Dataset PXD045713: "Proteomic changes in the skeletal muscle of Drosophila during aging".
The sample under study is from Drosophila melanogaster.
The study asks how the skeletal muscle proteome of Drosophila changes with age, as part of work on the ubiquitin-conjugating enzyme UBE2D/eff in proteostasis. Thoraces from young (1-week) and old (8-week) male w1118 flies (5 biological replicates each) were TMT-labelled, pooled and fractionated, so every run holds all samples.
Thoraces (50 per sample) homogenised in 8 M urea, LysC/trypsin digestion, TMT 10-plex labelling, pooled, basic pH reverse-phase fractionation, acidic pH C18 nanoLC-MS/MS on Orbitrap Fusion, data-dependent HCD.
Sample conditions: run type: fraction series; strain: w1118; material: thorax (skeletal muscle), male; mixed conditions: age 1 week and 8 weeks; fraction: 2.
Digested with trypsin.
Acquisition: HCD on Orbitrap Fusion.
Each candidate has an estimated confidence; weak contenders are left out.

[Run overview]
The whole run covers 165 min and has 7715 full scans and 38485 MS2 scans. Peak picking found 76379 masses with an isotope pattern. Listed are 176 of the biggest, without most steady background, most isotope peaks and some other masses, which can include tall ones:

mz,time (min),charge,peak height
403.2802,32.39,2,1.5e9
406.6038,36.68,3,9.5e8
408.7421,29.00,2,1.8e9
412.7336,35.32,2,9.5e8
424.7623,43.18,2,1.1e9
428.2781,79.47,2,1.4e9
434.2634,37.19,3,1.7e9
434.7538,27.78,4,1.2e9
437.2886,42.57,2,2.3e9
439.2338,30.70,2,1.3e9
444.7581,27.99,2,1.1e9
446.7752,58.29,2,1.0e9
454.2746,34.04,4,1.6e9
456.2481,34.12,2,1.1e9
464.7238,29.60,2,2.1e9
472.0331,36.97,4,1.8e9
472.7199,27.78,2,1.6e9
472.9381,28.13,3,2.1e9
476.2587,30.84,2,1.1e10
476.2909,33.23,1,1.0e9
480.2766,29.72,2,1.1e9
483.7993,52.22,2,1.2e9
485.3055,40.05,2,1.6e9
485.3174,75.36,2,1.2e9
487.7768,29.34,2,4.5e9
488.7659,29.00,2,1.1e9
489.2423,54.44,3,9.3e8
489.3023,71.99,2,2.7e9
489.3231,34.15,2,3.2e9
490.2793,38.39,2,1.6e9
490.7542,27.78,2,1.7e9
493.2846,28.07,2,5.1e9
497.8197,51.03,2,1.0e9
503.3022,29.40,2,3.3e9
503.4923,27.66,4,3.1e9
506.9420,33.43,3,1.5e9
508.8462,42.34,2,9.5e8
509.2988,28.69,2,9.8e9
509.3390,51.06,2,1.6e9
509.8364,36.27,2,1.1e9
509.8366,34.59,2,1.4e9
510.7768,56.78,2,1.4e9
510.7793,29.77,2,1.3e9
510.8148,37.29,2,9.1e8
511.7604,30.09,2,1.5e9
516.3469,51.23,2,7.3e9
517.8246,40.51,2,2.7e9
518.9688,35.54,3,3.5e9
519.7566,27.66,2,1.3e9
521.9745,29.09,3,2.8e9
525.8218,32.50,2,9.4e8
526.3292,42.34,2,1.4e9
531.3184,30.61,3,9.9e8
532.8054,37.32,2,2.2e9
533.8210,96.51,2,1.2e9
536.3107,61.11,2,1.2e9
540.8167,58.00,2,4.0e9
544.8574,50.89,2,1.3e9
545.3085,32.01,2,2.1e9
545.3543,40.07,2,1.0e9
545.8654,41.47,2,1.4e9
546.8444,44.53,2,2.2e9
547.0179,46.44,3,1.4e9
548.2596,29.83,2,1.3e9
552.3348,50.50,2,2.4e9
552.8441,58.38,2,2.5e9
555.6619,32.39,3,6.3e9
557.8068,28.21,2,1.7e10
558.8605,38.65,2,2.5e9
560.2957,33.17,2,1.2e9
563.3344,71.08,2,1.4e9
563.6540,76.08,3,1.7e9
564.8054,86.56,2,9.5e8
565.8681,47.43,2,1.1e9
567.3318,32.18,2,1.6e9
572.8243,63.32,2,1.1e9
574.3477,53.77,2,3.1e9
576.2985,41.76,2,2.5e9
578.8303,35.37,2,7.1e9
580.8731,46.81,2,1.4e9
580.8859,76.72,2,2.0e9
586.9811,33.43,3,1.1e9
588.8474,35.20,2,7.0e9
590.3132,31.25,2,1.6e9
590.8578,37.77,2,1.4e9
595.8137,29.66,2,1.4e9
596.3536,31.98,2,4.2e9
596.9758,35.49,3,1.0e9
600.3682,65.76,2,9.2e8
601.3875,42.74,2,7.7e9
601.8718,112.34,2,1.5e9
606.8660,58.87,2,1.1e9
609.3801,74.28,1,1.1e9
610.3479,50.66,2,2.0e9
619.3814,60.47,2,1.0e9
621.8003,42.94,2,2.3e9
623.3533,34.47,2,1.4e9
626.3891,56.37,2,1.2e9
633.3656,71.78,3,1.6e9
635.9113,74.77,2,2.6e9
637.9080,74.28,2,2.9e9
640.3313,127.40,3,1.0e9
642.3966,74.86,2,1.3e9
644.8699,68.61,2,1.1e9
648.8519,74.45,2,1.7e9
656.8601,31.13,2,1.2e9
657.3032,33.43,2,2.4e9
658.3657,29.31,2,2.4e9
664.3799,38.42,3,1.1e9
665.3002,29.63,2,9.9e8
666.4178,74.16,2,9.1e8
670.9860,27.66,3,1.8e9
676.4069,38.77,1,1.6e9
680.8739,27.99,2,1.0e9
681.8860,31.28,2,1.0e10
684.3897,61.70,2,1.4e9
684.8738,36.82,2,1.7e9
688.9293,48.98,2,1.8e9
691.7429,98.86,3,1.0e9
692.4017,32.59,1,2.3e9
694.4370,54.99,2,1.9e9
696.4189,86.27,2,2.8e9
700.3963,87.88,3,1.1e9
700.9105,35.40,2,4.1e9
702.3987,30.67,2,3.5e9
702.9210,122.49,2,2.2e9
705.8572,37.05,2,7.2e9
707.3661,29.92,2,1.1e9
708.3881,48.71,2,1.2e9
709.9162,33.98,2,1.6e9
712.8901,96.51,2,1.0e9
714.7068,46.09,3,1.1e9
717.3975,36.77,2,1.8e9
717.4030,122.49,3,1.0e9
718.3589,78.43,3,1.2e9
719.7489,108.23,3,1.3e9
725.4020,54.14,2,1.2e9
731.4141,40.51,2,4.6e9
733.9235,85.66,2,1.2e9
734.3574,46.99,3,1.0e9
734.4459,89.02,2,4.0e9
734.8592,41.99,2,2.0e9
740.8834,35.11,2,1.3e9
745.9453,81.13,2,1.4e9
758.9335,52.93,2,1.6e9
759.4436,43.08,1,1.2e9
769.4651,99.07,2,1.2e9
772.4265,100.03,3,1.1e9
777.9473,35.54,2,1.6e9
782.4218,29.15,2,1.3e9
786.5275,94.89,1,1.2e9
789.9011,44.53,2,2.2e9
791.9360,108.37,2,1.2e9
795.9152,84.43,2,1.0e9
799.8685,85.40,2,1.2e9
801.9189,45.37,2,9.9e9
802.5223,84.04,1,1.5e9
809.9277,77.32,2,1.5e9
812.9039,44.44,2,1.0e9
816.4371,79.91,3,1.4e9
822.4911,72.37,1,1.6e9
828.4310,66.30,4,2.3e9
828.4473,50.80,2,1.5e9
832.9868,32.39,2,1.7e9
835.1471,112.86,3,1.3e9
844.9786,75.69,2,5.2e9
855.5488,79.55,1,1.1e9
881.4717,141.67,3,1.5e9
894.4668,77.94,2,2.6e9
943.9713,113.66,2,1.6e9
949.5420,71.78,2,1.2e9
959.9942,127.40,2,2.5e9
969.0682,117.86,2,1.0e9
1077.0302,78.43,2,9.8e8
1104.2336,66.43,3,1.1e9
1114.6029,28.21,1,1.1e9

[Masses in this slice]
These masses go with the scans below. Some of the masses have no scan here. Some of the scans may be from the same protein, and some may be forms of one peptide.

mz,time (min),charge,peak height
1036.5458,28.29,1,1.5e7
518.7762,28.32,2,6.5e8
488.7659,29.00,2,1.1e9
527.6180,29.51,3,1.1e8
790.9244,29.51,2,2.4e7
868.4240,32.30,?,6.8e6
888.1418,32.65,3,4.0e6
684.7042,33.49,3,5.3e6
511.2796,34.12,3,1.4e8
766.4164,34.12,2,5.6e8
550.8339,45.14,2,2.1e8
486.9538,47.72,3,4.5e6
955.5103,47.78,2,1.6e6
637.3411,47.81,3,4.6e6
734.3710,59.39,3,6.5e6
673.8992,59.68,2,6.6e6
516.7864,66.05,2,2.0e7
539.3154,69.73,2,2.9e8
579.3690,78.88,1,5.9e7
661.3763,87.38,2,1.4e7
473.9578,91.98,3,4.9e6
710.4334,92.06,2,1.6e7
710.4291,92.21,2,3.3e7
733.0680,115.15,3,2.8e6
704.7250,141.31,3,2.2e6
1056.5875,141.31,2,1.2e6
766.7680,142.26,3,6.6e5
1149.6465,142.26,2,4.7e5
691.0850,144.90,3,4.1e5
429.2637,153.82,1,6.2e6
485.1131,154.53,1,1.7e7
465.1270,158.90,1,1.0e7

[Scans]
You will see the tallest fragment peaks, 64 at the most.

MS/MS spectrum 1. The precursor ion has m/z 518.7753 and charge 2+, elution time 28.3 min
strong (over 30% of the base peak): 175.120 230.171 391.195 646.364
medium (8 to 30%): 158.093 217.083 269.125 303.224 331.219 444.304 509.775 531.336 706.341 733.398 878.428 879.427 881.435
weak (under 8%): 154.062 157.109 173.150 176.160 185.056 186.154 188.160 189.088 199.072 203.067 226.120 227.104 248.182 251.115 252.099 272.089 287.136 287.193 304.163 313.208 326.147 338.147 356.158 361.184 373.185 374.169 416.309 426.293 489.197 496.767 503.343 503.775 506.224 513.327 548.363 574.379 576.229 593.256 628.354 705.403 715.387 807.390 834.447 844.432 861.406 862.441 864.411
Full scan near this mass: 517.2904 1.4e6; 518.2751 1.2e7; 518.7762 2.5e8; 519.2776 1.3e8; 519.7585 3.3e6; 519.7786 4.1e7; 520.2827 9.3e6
Annotation: 157.109 y1-H2O; 158.093 y1-NH3; 175.120 y1; 185.056 internal-SD-H2O; 189.088 internal-SE-CO; 199.072 internal-SE-H2O; 203.067 internal-SD; 217.083 internal-SE; 230.171 intact tag; 287.136 y2-NH3; 303.224 a1; 304.163 y2; 331.219 b1; 373.185 y3-H2O; 374.169 y3-NH3; 391.195 y3; 416.309 a2; 426.293 b2-H2O; 444.304 b2; 489.197 y4-NH3; 503.343 a3; 506.224 y4; 509.775 parent-H2O(2+); 513.327 b3-H2O; 531.336 b3; 576.229 y5-NH3; 593.256 y5; 628.354 b4-H2O; 646.364 b4; 705.403 a5; 706.341 y6; 715.387 b5-H2O; 733.398 b5; 834.447 a6; 844.432 b6-H2O; 862.441 b6
Shortlist:
1. [TMT6plex]-TLSDSER | very high, 99%
Protein: LD23856p (FBgn 33734, Q7K4T8)

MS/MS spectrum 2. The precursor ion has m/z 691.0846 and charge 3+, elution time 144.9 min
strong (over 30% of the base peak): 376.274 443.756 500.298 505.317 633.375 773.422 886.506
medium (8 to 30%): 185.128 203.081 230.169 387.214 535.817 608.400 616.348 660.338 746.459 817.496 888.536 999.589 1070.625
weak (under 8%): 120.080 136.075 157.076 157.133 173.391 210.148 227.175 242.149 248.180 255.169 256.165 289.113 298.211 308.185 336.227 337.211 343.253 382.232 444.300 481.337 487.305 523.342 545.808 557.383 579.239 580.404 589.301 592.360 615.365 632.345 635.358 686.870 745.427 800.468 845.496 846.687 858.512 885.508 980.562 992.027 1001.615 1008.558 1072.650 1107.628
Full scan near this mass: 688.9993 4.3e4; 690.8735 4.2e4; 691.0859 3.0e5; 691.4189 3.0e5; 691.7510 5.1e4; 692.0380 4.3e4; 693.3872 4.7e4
Annotation: 157.133 internal-AL-CO; 185.128 internal-AL; 227.175 internal-LL; 230.169 intact tag; 242.149 internal-LQ; 256.165 internal-ALA; 298.211 internal-ALL; 308.185 y3-H2O(2+); 376.274 y1; 487.305 y2-H2O; 505.317 y2; 589.301 b3; 615.365 y3-H2O; 616.348 y3-NH3; 632.345 a4; 633.375 y3; 660.338 b4; 745.427 a5; 746.459 y4; 773.422 b5; 800.468 y5-NH3; 817.496 y5; 858.512 a6; 886.506 b6; 888.536 y6; 999.589 b7; 1001.615 y7; 1070.625 b8; 1072.650 y8
Shortlist:
1. [TMT6plex]-TEEALLIALAALQEK[TMT6plex] | very high, 99%
Protein: 28S rRNA (uridine-N(3))-methyltransferase (ptch, A1Z830)

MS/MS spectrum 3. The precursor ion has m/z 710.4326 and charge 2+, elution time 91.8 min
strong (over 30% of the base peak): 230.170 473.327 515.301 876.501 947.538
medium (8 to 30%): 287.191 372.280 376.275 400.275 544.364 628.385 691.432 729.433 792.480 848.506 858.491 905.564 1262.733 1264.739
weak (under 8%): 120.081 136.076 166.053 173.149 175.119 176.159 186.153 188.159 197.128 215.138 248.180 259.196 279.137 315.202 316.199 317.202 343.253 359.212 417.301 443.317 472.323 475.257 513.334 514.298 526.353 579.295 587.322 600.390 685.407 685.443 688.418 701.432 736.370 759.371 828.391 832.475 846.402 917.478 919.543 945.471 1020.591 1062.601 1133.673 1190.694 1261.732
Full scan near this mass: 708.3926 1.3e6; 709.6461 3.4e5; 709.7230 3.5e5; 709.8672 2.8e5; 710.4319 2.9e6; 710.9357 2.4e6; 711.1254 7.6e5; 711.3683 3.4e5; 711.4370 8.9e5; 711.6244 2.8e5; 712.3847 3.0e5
Annotation: 120.081 imm. F; 197.128 internal-IT-H2O; 215.138 internal-IT; 230.170 intact tag; 259.196 a1; 287.191 b1; 372.280 a2; 376.275 y1; 400.275 b2; 473.327 y2; 515.301 b3; 526.353 y3-H2O; 544.364 y3; 600.390 a4; 628.385 b4; 691.432 y4; 701.432 parent-H2O(2+); 729.433 b5; 792.480 y5; 848.506 a6; 858.491 b6-H2O; 876.501 b6; 905.564 y6; 919.543 a7; 947.538 b7; 1020.591 y7; 1133.673 y8
Shortlist:
1. [TMT6plex]-GLDITFAPK[TMT6plex] | very high, 99%
Protein: FI23918p1 (Dmel\CG6834, Q9VGJ7)

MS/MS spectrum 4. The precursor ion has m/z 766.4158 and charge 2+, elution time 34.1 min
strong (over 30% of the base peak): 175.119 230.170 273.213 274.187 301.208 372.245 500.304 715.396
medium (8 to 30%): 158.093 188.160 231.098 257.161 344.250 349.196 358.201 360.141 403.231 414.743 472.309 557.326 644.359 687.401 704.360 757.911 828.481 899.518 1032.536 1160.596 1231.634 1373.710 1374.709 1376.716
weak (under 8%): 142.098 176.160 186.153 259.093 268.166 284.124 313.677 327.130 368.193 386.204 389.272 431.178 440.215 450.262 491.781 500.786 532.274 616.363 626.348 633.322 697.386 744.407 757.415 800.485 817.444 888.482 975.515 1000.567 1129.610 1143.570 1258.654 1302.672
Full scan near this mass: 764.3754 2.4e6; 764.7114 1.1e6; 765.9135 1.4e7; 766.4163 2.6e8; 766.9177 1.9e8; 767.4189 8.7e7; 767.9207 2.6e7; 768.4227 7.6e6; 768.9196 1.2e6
Annotation: 158.093 y1-NH3; 175.119 y1; 230.170 intact tag; 231.098 internal-TE; 257.161 y2-NH3; 259.093 internal-EE; 273.213 a1; 274.187 y2; 301.208 b1; 344.250 a2; 360.141 internal-TEE; 372.245 b2; 386.204 y3-NH3; 403.231 y3; 431.178 internal-ATEE; 472.309 a3; 500.304 b3; 532.274 y4; 557.326 b4; 616.363 a5; 626.348 b5-H2O; 633.322 y5; 644.359 b5; 687.401 a6; 697.386 b6-H2O; 704.360 y6; 715.396 b6; 757.415 parent-H2O(2+); 757.911 parent-NH3(2+); 800.485 a7; 817.444 y7; 828.481 b7; 888.482 y8; 899.518 b8; 975.515 y9; 1000.567 b9; 1032.536 y10; 1129.610 b10; 1143.570 y11-NH3; 1160.596 y11; 1231.634 y12; 1258.654 b11
Shortlist:
1. [TMT6plex]-AAQGSALATEEVR | very high, 99%
Protein: Lamin-C (LamC, Q03427)

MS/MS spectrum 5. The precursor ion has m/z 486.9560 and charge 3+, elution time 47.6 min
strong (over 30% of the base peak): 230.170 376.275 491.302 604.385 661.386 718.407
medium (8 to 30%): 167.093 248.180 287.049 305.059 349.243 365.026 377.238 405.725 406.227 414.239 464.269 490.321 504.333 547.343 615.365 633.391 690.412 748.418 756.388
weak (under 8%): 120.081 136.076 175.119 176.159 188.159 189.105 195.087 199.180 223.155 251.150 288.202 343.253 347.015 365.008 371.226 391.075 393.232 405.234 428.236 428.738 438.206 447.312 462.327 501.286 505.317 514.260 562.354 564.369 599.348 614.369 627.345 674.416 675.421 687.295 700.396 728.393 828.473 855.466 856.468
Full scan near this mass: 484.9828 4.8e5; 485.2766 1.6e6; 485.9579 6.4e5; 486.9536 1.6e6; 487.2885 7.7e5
Annotation: 120.081 imm. F; 167.093 internal-GH-CO; 195.087 internal-GH; 223.155 internal-HI-CO; 230.170 intact tag; 251.150 internal-HI; 349.243 a1; 371.226 y4(2+); 376.275 y1; 377.238 b1; 428.236 b6(2+); 462.327 a2; 490.321 b2; 491.302 y2; 547.343 b3; 604.385 y3; 633.391 a4; 661.386 b4; 690.412 a5; 700.396 b5-H2O; 718.407 b5; 855.466 b6; 856.468 b6+i
Shortlist:
1. [TMT6plex]-FIGNGHIDK[TMT6plex] | high, 90%
Protein: PDGF/VEGF receptor (Pvr, Q95P10)

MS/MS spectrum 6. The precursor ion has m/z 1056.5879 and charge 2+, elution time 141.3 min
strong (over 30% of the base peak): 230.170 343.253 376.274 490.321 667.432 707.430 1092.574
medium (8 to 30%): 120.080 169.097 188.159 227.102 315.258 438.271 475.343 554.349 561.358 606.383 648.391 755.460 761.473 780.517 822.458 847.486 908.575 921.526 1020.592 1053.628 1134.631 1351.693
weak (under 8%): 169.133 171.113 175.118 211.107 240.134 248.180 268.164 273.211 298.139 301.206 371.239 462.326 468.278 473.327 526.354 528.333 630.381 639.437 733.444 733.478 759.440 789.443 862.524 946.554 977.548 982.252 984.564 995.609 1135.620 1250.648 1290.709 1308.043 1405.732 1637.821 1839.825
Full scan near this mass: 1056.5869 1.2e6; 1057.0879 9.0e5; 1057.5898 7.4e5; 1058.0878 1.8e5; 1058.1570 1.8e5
Annotation: 120.080 imm. F; 230.170 intact tag; 315.258 a1; 343.253 b1; 376.274 y1; 462.326 a2; 475.343 y2; 490.321 b2; 561.358 b3; 606.383 y3; 630.381 b4-H2O; 648.391 b4; 707.430 y4; 733.478 a5; 761.473 b5; 822.458 y5; 862.524 b6; 921.526 y6; 977.548 b7; 1020.592 y7; 1092.574 b8; 1135.620 y8; 1250.648 y9; 1290.709 b10; 1351.693 y10; 1405.732 b11; 1637.821 b13
Shortlist:
1. [TMT6plex]-LFASITDDVVDTMVK[TMT6plex] | very high, 99%
Protein: folate gamma-glutamyl hydrolase (l(3)72Dp, Q5BIC6)

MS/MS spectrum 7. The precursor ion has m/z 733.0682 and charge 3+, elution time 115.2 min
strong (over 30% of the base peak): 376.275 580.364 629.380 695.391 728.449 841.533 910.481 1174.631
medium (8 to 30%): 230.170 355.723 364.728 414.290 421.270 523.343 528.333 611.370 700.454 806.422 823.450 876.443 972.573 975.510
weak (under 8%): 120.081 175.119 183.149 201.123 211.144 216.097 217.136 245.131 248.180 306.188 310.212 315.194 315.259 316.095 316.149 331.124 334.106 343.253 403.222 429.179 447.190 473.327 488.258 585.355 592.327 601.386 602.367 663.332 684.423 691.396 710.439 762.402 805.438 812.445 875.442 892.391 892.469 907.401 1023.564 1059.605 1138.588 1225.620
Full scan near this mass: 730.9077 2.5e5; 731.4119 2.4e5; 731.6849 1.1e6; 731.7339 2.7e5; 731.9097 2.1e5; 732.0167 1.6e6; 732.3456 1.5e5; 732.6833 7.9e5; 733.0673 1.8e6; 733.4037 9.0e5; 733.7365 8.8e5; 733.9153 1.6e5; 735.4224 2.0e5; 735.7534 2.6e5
Annotation: 120.081 imm. F; 201.123 internal-TV; 216.097 internal-NT; 217.136 internal-LM-CO; 230.170 intact tag; 245.131 internal-LM; 315.259 a1; 316.095 internal-MSD-H2O; 316.149 internal-SDL; 331.124 internal-SQD; 334.106 internal-MSD; 343.253 b1; 376.275 y1; 403.222 y5-H2O(2+); 414.290 b2; 447.190 internal-LMSD; 523.343 y2; 528.333 b3; 580.364 y3; 601.386 a4; 611.370 b4-H2O; 629.380 b4; 695.391 y4; 700.454 a5; 710.439 b5-H2O; 728.449 b5; 805.438 y5-H2O; 806.422 y5-NH3; 823.450 y5; 841.533 b6; 910.481 y6; 972.573 b7; 1023.564 y7; 1059.605 b8; 1138.588 y8; 1174.631 b9; 1225.620 y9
Shortlist:
1. [TMT6plex]-LANTVLMSDLSQDGFK[TMT6plex] | very high, 99%
Protein: FI23918p1 (Dmel\CG6834, Q9VGJ7)

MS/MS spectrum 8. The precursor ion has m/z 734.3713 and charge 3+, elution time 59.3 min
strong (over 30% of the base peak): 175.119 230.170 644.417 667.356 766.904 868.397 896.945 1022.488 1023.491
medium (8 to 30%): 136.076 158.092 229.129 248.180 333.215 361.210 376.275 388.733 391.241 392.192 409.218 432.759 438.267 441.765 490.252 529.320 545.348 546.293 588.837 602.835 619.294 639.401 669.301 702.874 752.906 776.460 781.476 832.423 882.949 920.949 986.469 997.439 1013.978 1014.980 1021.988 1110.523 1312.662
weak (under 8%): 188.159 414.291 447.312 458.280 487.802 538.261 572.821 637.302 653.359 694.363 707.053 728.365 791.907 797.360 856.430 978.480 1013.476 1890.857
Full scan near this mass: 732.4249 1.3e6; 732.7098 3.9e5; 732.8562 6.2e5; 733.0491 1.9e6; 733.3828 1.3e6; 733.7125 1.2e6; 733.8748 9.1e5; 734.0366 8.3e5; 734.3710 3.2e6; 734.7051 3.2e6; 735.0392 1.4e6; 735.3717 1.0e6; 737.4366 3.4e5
Annotation: 136.076 imm. Y; 158.092 y1-NH3; 175.119 y1; 229.129 y2-NH3; 230.170 intact tag; 333.215 a1; 361.210 b1; 392.192 y3-NH3; 409.218 y3; 490.252 b2; 538.261 y4; 546.293 b5(2+); 602.835 b6(2+); 619.294 b3; 667.356 b7(2+); 669.301 y5; 694.363 b8-NH3(2+); 702.874 b8(2+); 728.365 parent-H2O(3+); 766.904 b9(2+); 791.907 y11(2+); 797.360 y6; 832.423 b10(2+); 856.430 y12(2+); 868.397 y7; 896.945 b11(2+); 920.949 y13(2+); 978.480 b12(2+); 997.439 y8; 1110.523 y9
Shortlist:
1. [TMT6plex]-MEEDK[TMT6plex]LEAQMEYAR | very high, 99%
Protein: Protein no-on-transient A (nonA, Q04047)

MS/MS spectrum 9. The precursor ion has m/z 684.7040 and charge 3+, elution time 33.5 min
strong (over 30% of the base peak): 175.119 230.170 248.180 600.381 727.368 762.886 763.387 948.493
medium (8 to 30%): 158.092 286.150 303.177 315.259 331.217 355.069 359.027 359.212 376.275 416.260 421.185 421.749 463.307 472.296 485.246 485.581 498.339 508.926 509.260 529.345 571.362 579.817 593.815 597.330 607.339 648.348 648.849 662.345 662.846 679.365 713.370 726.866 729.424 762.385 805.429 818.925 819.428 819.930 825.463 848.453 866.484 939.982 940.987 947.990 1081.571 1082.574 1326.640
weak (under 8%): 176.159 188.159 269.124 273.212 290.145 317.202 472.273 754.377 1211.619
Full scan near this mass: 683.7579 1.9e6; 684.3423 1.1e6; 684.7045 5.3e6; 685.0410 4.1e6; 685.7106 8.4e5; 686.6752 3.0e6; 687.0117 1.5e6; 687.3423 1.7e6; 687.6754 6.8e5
Annotation: 158.092 y1-NH3; 175.119 y1; 230.170 intact tag; 286.150 y2-NH3; 303.177 y2; 331.217 a1; 359.212 b1; 416.260 y3; 421.749 b5(2+); 472.296 b2; 529.345 y4; 571.362 b3; 593.815 b8(2+); 600.381 y5; 662.345 b9(2+); 726.866 b10(2+); 729.424 y6; 762.385 b11(2+); 818.925 b12(2+); 819.428 b12(2+)+i; 819.930 b12(2+)+2i; 825.463 b5-NH3; 866.484 y7; 1081.571 y9; 1082.574 y9+i
Shortlist:
1. [TMT6plex]-ELVRDESQHEALIQR | very high, 99%
Protein: Uncharacterized protein, isoform C (Dmel\CG9784, M9PHS8)

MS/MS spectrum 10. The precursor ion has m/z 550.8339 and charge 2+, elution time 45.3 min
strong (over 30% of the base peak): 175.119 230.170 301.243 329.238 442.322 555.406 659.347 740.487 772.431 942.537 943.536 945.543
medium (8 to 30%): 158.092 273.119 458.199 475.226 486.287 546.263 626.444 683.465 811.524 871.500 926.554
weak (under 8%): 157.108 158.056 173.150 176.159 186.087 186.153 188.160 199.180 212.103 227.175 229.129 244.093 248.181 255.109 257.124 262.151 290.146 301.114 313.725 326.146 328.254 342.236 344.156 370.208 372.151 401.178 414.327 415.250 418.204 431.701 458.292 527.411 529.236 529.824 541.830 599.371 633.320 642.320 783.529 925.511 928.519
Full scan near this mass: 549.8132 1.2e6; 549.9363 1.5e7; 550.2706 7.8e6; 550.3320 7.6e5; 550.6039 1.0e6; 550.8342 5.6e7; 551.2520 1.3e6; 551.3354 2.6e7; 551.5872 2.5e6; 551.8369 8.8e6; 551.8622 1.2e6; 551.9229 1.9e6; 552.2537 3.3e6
Annotation: 157.108 y1-H2O; 158.092 y1-NH3; 175.119 y1; 186.087 internal-AGG; 199.180 internal-IL-CO; 227.175 internal-IL; 230.170 intact tag; 244.093 internal-GAD; 257.124 internal-AGGA; 273.119 y2-NH3; 290.146 y2; 301.114 internal-GGAD; 301.243 a1; 329.238 b1; 344.156 y3-NH3; 401.178 y4-NH3; 414.327 a2; 418.204 y4; 442.322 b2; 458.199 y5-NH3; 475.226 y5; 527.411 a3; 529.236 y6-NH3; 541.830 parent-H2O(2+); 546.263 y6; 555.406 b3; 626.444 b4; 642.320 y7-NH3; 659.347 y7; 683.465 b5; 740.487 b6; 772.431 y8; 783.529 a7; 811.524 b7; 926.554 b8
Shortlist:
1. [TMT6plex]-VILAGGADR | very high, 99%
Protein: LD44914p (Dmel\CG1635, Q95TK5)

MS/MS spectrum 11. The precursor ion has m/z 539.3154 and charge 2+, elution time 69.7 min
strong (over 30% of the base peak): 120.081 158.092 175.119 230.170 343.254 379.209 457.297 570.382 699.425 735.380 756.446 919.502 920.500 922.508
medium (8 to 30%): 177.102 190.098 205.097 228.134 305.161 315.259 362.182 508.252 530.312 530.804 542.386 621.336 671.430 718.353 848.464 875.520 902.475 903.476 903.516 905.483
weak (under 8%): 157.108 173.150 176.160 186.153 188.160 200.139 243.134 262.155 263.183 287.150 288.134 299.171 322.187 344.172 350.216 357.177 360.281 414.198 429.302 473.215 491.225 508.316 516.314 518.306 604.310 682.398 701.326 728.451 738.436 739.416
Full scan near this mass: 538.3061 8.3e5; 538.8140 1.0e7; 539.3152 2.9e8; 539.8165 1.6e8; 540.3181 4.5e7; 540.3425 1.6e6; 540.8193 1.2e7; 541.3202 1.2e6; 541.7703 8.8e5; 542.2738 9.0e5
Annotation: 120.081 imm. F; 157.108 y1-H2O; 158.092 y1-NH3; 175.119 y1; 177.102 internal-GF-CO; 200.139 internal-NL-CO; 205.097 internal-GF; 228.134 internal-NL; 230.170 intact tag; 243.134 internal-LE; 305.161 y2-NH3; 315.259 a1; 322.187 y2; 343.254 b1; 357.177 internal-NLE; 362.182 y3-NH3; 379.209 y3; 414.198 internal-NLEG; 429.302 a2; 457.297 b2; 491.225 y4-NH3; 508.252 y4; 530.312 parent-H2O(2+); 530.804 parent-NH3(2+); 542.386 a3; 570.382 b3; 604.310 y5-NH3; 621.336 y5; 671.430 a4; 682.398 b4-NH3; 699.425 b4; 718.353 y6-NH3; 728.451 a5; 735.380 y6; 738.436 b5-H2O; 739.416 b5-NH3; 756.446 b5; 875.520 a6; 903.516 b6
Shortlist:
1. [TMT6plex]-LNLEGFR | very high, 99%
Protein: Prolyl endopeptidase (Dmel\CG5355, Q9VKW5)

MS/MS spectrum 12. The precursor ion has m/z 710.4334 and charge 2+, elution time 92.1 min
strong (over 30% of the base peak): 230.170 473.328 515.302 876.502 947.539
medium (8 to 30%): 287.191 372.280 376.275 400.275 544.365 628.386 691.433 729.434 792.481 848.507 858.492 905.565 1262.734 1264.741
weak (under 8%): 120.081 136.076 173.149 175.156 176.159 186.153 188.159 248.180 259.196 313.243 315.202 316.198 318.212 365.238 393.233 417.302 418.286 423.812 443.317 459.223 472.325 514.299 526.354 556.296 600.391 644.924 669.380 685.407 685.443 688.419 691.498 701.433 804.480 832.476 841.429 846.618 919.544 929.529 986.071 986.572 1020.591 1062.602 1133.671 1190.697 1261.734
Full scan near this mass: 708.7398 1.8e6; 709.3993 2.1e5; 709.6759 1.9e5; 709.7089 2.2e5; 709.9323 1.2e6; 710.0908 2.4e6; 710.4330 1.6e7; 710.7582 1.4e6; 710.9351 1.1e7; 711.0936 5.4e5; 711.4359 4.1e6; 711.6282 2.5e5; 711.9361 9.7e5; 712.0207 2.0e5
Same precursor as scan 3 and at about the same time. Shared peaks include scan 3's y1, y2, y3, y4, y5, y6, y7 and y8.
Annotation: 120.081 imm. F; 230.170 intact tag; 259.196 a1; 287.191 b1; 372.280 a2; 376.275 y1; 400.275 b2; 473.328 y2; 515.302 b3; 526.354 y3-H2O; 544.365 y3; 600.391 a4; 628.386 b4; 691.433 y4; 701.433 parent-H2O(2+); 729.434 b5; 792.481 y5; 848.507 a6; 858.492 b6-H2O; 876.502 b6; 905.565 y6; 919.544 a7; 929.529 b7-H2O; 947.539 b7; 1020.591 y7; 1133.671 y8
Shortlist:
1. [TMT6plex]-GLDITFAPK[TMT6plex] | very high, 99%
Protein: FI23918p1 (Dmel\CG6834, Q9VGJ7)

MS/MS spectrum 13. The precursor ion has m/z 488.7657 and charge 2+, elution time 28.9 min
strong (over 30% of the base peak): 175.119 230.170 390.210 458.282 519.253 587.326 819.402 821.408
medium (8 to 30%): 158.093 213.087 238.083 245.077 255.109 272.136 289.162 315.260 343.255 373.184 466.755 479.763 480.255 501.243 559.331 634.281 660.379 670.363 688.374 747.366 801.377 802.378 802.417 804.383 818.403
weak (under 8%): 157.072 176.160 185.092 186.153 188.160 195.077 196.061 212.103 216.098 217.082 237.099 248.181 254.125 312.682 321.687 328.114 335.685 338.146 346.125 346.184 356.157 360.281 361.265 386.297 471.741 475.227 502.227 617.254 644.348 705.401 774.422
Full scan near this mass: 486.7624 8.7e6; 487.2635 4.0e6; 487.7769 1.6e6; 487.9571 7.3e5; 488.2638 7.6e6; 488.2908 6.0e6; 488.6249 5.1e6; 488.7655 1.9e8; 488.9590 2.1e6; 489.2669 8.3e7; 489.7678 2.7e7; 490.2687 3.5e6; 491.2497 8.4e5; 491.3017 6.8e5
Annotation: 158.093 y1-NH3; 175.119 y1; 216.098 internal-SGA; 217.082 internal-ES; 230.170 intact tag; 245.077 internal-DE; 315.260 a1; 343.255 b1; 373.184 y4-NH3; 390.210 y4; 458.282 b2; 479.763 parent-H2O(2+); 480.255 parent-NH3(2+); 501.243 y5-H2O; 502.227 y5-NH3; 519.253 y5; 559.331 a3; 587.326 b3; 617.254 y6-NH3; 634.281 y6; 774.422 a6; 802.417 b6
Shortlist:
1. [TMT6plex]-IDESGAR | moderate, 75%
Protein: RNA-directed DNA polymerase (pol, Q967T5), if the peptide is right

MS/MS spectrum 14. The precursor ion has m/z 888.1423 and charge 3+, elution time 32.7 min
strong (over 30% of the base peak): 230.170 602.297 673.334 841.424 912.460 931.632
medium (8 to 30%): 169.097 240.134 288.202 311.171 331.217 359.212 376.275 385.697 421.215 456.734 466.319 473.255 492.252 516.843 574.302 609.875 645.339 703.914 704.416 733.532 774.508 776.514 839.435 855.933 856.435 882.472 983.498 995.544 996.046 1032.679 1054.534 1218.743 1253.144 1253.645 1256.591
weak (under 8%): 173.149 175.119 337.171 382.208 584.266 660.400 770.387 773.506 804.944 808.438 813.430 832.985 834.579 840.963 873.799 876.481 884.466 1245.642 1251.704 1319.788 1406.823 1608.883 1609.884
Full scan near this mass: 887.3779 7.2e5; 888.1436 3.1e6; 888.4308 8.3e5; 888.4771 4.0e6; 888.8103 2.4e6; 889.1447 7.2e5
Annotation: 169.097 internal-AP; 230.170 intact tag; 240.134 internal-APA; 311.171 internal-APAA; 331.217 a1; 359.212 b1; 376.275 y1; 382.208 internal-PAAAA; 466.319 y4(2+); 473.255 b2; 516.843 y5(2+); 574.302 a3; 602.297 b3; 609.875 y7(2+); 645.339 a4; 660.400 y8(2+); 673.334 b4; 703.914 y9(2+); 704.416 y9(2+)+i; 733.532 y2; 770.387 b5; 804.944 y11(2+); 813.430 a6; 834.579 y3; 841.424 b6; 882.472 parent-NH3(3+); 884.466 a7; 912.460 b7; 931.632 y4; 983.498 b8; 995.544 y16(2+); 996.046 y16(2+)+i; 1032.679 y5; 1054.534 b9; 1218.743 y7; 1256.591 b11; 1319.788 y8; 1406.823 y9; 1608.883 y11; 1609.884 y11+i
Shortlist:
1. [TMT6plex]-ENEAPAAAASDSTGETPTK[TMT6plex]K[TMT6plex] | very high, 99%
Protein: LD31448p (Dmel\CG8149, Q9VHC8)

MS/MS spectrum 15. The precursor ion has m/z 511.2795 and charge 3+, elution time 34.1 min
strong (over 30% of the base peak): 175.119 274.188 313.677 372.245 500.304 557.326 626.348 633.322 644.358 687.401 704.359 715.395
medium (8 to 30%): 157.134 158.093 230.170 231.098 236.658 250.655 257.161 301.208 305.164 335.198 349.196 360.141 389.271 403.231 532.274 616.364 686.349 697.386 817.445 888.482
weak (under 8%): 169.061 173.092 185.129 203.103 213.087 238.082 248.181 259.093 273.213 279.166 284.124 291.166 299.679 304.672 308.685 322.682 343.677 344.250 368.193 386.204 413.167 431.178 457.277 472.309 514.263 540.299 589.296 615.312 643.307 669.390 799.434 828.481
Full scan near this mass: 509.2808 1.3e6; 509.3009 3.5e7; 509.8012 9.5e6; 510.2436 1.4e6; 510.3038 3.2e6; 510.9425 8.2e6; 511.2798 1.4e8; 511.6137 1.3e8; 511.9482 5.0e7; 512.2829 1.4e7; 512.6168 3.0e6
Same neutral mass as scan 4, at another charge and at about the same time. Recurring here: that scan's y1, y2, y3, y4, y5, y6, y7 and y8.
Annotation: 157.134 internal-AL-CO; 158.093 y1-NH3; 173.092 internal-AT; 175.119 y1; 185.129 internal-AL; 203.103 internal-TE-CO; 213.087 internal-TE-H2O; 230.170 intact tag; 231.098 internal-TE; 257.161 y2-NH3; 259.093 internal-EE; 273.213 a1; 274.188 y2; 301.208 b1; 343.677 y6-H2O(2+); 344.250 a2; 360.141 internal-TEE; 372.245 b2; 386.204 y3-NH3; 403.231 y3; 431.178 internal-ATEE; 472.309 a3; 500.304 b3; 514.263 y4-H2O; 532.274 y4; 540.299 b4-NH3; 557.326 b4; 615.312 y5-H2O; 616.364 a5; 626.348 b5-H2O; 633.322 y5; 644.358 b5; 686.349 y6-H2O; 687.401 a6; 697.386 b6-H2O; 704.359 y6; 715.395 b6; 799.434 y7-H2O; 817.445 y7; 828.481 b7; 888.482 y8
Shortlist:
1. [TMT6plex]-AAQGSALATEEVR | very high, 99%
Protein: Lamin-C (LamC, Q03427)

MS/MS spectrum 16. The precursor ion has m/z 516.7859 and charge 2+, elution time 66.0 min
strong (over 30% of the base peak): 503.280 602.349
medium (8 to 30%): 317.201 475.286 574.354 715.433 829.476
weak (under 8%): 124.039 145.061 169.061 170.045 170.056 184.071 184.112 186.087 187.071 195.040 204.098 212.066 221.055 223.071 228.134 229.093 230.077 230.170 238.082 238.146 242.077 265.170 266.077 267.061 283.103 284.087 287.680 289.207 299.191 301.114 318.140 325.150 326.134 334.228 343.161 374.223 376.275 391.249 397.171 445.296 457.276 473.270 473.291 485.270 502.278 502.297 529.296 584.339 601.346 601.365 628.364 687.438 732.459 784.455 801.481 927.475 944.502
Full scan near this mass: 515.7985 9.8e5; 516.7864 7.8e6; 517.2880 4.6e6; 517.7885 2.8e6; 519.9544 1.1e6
Annotation: 186.087 y2-H2O; 187.071 y2-NH3; 204.098 y2; 228.134 internal-IN; 229.093 internal-NN; 230.170 intact tag; 289.207 a1; 301.114 y3-NH3; 317.201 b1; 318.140 y3; 475.286 a2; 485.270 b2-H2O; 503.280 b2; 574.354 a3; 584.339 b3-H2O; 602.349 b3; 687.438 a4; 715.433 b4; 801.481 a5; 829.476 b5
Shortlist:
1. [TMT6plex]-SWVINNA | moderate, 65%
Protein: trypsin (Dmel\CG30025, A1Z8J8), if the peptide is right

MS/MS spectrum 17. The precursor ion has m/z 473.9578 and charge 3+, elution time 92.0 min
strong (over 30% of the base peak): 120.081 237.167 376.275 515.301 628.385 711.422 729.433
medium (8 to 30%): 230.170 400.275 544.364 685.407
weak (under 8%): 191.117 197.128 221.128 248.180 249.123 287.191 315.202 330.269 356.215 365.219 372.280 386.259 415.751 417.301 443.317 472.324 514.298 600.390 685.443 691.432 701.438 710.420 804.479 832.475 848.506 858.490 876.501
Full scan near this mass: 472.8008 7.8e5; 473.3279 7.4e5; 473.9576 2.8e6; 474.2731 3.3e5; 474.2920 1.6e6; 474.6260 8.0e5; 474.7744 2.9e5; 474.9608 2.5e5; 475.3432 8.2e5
The same neutral mass as scan 12, in a different charge state and at about the same time. Shared peaks include scan 12's b2, b3, b4, b5, b6, y1, y3 and y4.
Annotation: 120.081 imm. F; 221.128 internal-TF-CO; 230.170 intact tag; 237.167 y2(2+); 249.123 internal-TF; 287.191 b1; 372.280 a2; 376.275 y1; 400.275 b2; 515.301 b3; 544.364 y3; 600.390 a4; 628.385 b4; 691.432 y4; 701.438 a5; 711.422 b5-H2O; 729.433 b5; 848.506 a6; 858.490 b6-H2O; 876.501 b6
Shortlist:
1. [TMT6plex]-GLDITFAPK[TMT6plex] | very high, 99%
Protein: FI23918p1 (Dmel\CG6834, Q9VGJ7)

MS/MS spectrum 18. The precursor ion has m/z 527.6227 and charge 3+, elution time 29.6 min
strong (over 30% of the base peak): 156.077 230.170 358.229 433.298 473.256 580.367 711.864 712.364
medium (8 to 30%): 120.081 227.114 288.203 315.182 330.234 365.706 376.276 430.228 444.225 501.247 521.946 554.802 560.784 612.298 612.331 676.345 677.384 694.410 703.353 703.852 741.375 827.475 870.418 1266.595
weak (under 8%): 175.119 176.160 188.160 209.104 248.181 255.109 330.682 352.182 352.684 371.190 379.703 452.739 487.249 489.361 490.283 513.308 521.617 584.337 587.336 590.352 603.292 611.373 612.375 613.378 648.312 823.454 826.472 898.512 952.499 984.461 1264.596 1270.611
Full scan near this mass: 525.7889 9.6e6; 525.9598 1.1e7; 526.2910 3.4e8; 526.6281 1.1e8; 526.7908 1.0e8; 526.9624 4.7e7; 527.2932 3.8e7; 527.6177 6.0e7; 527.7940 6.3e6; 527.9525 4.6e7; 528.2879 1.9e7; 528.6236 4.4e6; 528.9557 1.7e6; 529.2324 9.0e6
Annotation: 120.081 imm. F; 230.170 intact tag; 315.182 b3(2+); 330.234 a1; 358.229 b1; 371.190 b4-NH3(2+); 376.276 y1; 379.703 b4(2+); 433.298 y2; 444.225 b5(2+); 473.256 b2; 501.247 b6(2+); 521.617 parent-H2O(3+); 521.946 parent-NH3(3+); 554.802 y7(2+); 580.367 y3; 603.292 b8(2+); 612.331 b3-NH3; 677.384 y4-NH3; 694.410 y4; 741.375 b4-NH3; 823.454 y5; 870.418 b5-NH3; 952.499 y6; 984.461 b6-NH3
Shortlist:
1. [TMT6plex]-QDREENFGK[TMT6plex] | high, 90%
Protein: IP15869p (Q29QY8)

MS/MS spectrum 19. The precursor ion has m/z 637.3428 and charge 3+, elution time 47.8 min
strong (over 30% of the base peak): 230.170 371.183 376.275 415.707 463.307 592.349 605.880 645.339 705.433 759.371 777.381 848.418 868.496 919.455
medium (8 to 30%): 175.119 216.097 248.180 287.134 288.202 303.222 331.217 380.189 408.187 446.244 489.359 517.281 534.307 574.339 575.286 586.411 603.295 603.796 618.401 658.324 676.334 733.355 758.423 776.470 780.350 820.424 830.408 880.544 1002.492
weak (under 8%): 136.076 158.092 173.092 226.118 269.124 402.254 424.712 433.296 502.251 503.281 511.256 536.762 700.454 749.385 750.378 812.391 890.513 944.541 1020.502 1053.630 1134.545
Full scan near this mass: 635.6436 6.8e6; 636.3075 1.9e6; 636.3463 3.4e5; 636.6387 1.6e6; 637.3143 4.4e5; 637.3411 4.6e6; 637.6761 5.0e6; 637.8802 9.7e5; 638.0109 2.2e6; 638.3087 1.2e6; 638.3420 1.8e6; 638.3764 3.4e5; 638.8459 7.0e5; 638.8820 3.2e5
Annotation: 173.092 internal-TA; 216.097 internal-TN; 230.170 intact tag; 269.124 internal-ATN-H2O; 287.134 internal-ATN; 303.222 a1; 331.217 b1; 376.275 y1; 446.244 b2; 463.307 y2; 574.339 y3-H2O; 575.286 b3; 592.349 y3; 658.324 b4-H2O; 676.334 b4; 705.433 y4; 749.385 a5; 759.371 b5-H2O; 776.470 y5; 777.381 b5; 820.424 a6; 830.408 b6-H2O; 848.418 b6; 890.513 y6; 919.455 b7; 1002.492 b8-H2O; 1020.502 b8; 1134.545 b9
Shortlist:
1. [TMT6plex]-TDETTAATNALESK[TMT6plex] | very high, 99%
Protein: tRNA (adenine(58)-N(1))-methyltransferase catalytic subunit TRMT61A (Trmt61, Q9VBH7)

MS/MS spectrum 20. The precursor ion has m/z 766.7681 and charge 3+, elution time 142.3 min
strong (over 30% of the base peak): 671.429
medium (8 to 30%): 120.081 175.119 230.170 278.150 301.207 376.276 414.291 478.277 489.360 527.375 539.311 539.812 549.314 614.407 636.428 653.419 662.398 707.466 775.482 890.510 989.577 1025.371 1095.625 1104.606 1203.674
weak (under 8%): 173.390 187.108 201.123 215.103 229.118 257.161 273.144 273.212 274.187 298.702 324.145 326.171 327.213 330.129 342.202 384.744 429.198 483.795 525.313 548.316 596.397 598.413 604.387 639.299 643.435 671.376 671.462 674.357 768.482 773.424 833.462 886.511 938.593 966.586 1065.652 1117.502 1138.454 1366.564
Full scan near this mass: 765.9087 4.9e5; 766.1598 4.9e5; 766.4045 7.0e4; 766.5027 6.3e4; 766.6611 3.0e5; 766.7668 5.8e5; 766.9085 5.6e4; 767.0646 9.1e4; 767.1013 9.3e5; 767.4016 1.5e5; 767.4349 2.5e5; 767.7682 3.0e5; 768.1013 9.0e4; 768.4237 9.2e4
Annotation: 120.081 imm. F; 175.119 y1; 187.108 internal-VD-CO; 201.123 internal-LS; 215.103 internal-VD; 229.118 internal-EV; 230.170 intact tag; 257.161 y2-NH3; 273.212 a1; 274.187 y2; 301.207 b1; 330.129 internal-DVD; 342.202 internal-DLI; 414.291 b2; 429.198 internal-VDVD; 478.277 y4; 527.375 b3; 549.314 y5; 596.397 b4-H2O; 614.407 b4; 639.299 internal-PPTEVD; 643.435 a5; 653.419 b5-H2O; 662.398 y6; 671.429 b5; 768.482 b6; 775.482 y7; 890.510 y8; 938.593 a8; 966.586 b8; 989.577 y9; 1095.625 b9; 1104.606 y10; 1203.674 y11
Shortlist:
1. [TMT6plex]-ALLSGPPTEVDVDLIAGFVR | very high, 99%
Protein: Enolase-phosphatase E1 (Enoph, Q9VN95)

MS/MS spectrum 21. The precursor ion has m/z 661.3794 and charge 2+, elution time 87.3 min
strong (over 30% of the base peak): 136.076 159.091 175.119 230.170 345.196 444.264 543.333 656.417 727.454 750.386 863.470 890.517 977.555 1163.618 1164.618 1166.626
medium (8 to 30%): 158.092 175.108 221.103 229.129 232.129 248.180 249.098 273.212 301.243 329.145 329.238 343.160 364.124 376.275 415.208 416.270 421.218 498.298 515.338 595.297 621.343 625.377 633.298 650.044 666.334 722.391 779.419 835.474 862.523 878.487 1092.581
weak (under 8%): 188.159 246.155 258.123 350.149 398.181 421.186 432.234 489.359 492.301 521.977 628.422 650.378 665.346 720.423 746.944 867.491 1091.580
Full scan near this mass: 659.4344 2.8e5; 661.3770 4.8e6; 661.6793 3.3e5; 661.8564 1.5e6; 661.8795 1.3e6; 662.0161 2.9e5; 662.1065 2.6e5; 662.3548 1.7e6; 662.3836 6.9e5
Annotation: 136.076 imm. Y; 158.092 y1-NH3; 159.091 imm. W; 175.119 y1; 229.129 y2-NH3; 230.170 intact tag; 246.155 y2; 258.123 internal-WA; 345.196 b1; 350.149 internal-YW; 415.208 y3-NH3; 416.270 a2; 421.186 internal-AYW; 432.234 y3; 444.264 b2; 515.338 a3; 543.333 b3; 595.297 y4; 628.422 a4; 656.417 b4; 666.334 y5; 727.454 b5; 779.419 y6; 862.523 a6; 878.487 y7; 890.517 b6; 977.555 y8
Shortlist:
1. [TMT6plex]-DVVIAYWAR | high, 90%
Protein: IP15869p (Q29QY8)

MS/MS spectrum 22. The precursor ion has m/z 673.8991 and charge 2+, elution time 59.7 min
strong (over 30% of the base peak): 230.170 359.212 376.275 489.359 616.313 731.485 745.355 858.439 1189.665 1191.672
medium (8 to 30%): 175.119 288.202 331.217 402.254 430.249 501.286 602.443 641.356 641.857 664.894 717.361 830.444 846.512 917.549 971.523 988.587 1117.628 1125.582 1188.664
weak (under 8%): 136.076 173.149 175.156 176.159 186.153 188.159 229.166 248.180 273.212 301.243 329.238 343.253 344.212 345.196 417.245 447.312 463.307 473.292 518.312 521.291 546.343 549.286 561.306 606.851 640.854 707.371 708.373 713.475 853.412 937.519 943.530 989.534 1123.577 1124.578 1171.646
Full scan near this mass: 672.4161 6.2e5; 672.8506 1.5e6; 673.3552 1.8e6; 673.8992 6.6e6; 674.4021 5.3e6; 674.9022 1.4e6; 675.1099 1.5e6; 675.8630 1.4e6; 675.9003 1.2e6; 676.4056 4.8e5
Annotation: 230.170 intact tag; 331.217 a1; 359.212 b1; 376.275 y1; 402.254 a2; 430.249 b2; 473.292 a3; 489.359 y2; 501.286 b3; 602.443 y3; 616.313 b4; 664.894 parent-H2O(2+); 713.475 y4-H2O; 717.361 a5; 731.485 y4; 745.355 b5; 830.444 a6; 846.512 y5; 858.439 b6; 917.549 y6; 943.530 a7; 971.523 b7; 988.587 y7
Shortlist:
1. [TMT6plex]-EAADELLK[TMT6plex] | very high, 99%
Protein: Tyrosine-protein kinase Shark (Shark, Q24145)

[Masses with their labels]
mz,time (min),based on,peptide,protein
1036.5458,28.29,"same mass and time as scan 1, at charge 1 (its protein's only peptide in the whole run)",[TMT6plex]-TLSDSER,LD23856p (Q7K4T8) (rests on one peptide)
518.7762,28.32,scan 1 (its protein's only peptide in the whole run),[TMT6plex]-TLSDSER,LD23856p (Q7K4T8) (rests on one peptide)
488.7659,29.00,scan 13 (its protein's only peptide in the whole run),[TMT6plex]-IDESGAR (uncertain),"pol, if the peptide is right (rests on one peptide)"
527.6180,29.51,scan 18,[TMT6plex]-QDREENFGK[TMT6plex],IP15869p (Q29QY8)
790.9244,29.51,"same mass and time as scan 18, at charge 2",[TMT6plex]-QDREENFGK[TMT6plex],IP15869p (Q29QY8)
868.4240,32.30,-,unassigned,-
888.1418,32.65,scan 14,[TMT6plex]-ENEAPAAAASDSTGETPTK[TMT6plex]K[TMT6plex],LD31448p (Q9VHC8)
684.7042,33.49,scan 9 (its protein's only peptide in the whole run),[TMT6plex]-ELVRDESQHEALIQR,"Uncharacterized protein, isoform C (M9PHS8) (rests on one peptide)"
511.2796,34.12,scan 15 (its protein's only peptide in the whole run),[TMT6plex]-AAQGSALATEEVR,LamC (rests on one peptide)
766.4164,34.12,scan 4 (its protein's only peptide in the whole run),[TMT6plex]-AAQGSALATEEVR,LamC (rests on one peptide)
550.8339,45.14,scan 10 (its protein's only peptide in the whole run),[TMT6plex]-VILAGGADR,LD44914p (Q95TK5) (rests on one peptide)
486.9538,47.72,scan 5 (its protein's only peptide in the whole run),[TMT6plex]-FIGNGHIDK[TMT6plex],Pvr (rests on one peptide)
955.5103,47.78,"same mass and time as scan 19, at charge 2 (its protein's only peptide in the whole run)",[TMT6plex]-TDETTAATNALESK[TMT6plex],Trmt61 (rests on one peptide)
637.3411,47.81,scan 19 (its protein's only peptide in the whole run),[TMT6plex]-TDETTAATNALESK[TMT6plex],Trmt61 (rests on one peptide)
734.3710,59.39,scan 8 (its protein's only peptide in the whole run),[TMT6plex]-MEEDK[TMT6plex]LEAQMEYAR,nonA (rests on one peptide)
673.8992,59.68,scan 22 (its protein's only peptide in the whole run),[TMT6plex]-EAADELLK[TMT6plex],Shark (rests on one peptide)
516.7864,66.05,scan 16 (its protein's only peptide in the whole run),[TMT6plex]-SWVINNA (uncertain),"trypsin (A1Z8J8), if the peptide is right (rests on one peptide)"
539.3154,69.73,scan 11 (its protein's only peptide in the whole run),[TMT6plex]-LNLEGFR,Prolyl endopeptidase (Q9VKW5) (rests on one peptide)
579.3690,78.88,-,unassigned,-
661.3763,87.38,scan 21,[TMT6plex]-DVVIAYWAR,IP15869p (Q29QY8)
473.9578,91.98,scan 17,[TMT6plex]-GLDITFAPK[TMT6plex],FI23918p1 (Q9VGJ7)
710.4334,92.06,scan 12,[TMT6plex]-GLDITFAPK[TMT6plex],FI23918p1 (Q9VGJ7)
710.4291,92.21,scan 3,[TMT6plex]-GLDITFAPK[TMT6plex],FI23918p1 (Q9VGJ7)
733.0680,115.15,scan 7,[TMT6plex]-LANTVLMSDLSQDGFK[TMT6plex],FI23918p1 (Q9VGJ7)
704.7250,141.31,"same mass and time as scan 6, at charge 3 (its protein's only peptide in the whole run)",[TMT6plex]-LFASITDDVVDTMVK[TMT6plex],l(3)72Dp (rests on one peptide)
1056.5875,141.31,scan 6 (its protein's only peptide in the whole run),[TMT6plex]-LFASITDDVVDTMVK[TMT6plex],l(3)72Dp (rests on one peptide)
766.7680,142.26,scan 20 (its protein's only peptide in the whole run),[TMT6plex]-ALLSGPPTEVDVDLIAGFVR,Enoph (rests on one peptide)
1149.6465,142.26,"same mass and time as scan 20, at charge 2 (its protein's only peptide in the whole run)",[TMT6plex]-ALLSGPPTEVDVDLIAGFVR,Enoph (rests on one peptide)
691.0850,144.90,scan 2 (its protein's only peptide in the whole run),[TMT6plex]-TEEALLIALAALQEK[TMT6plex],ptch (rests on one peptide)
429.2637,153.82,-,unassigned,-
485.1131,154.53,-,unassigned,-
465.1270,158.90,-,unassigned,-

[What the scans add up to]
- Scans 3, 7, 12 and 17: 2 peptides of FI23918p1 (Dmel\CG6834, Q9VGJ7). These scans cover residues 165-173 and 185-200 of its 895 residues.
- Scans 18 and 21: 2 peptides of IP15869p (Q29QY8). These scans cover residues 27-35 and 100-108 of its 358 residues.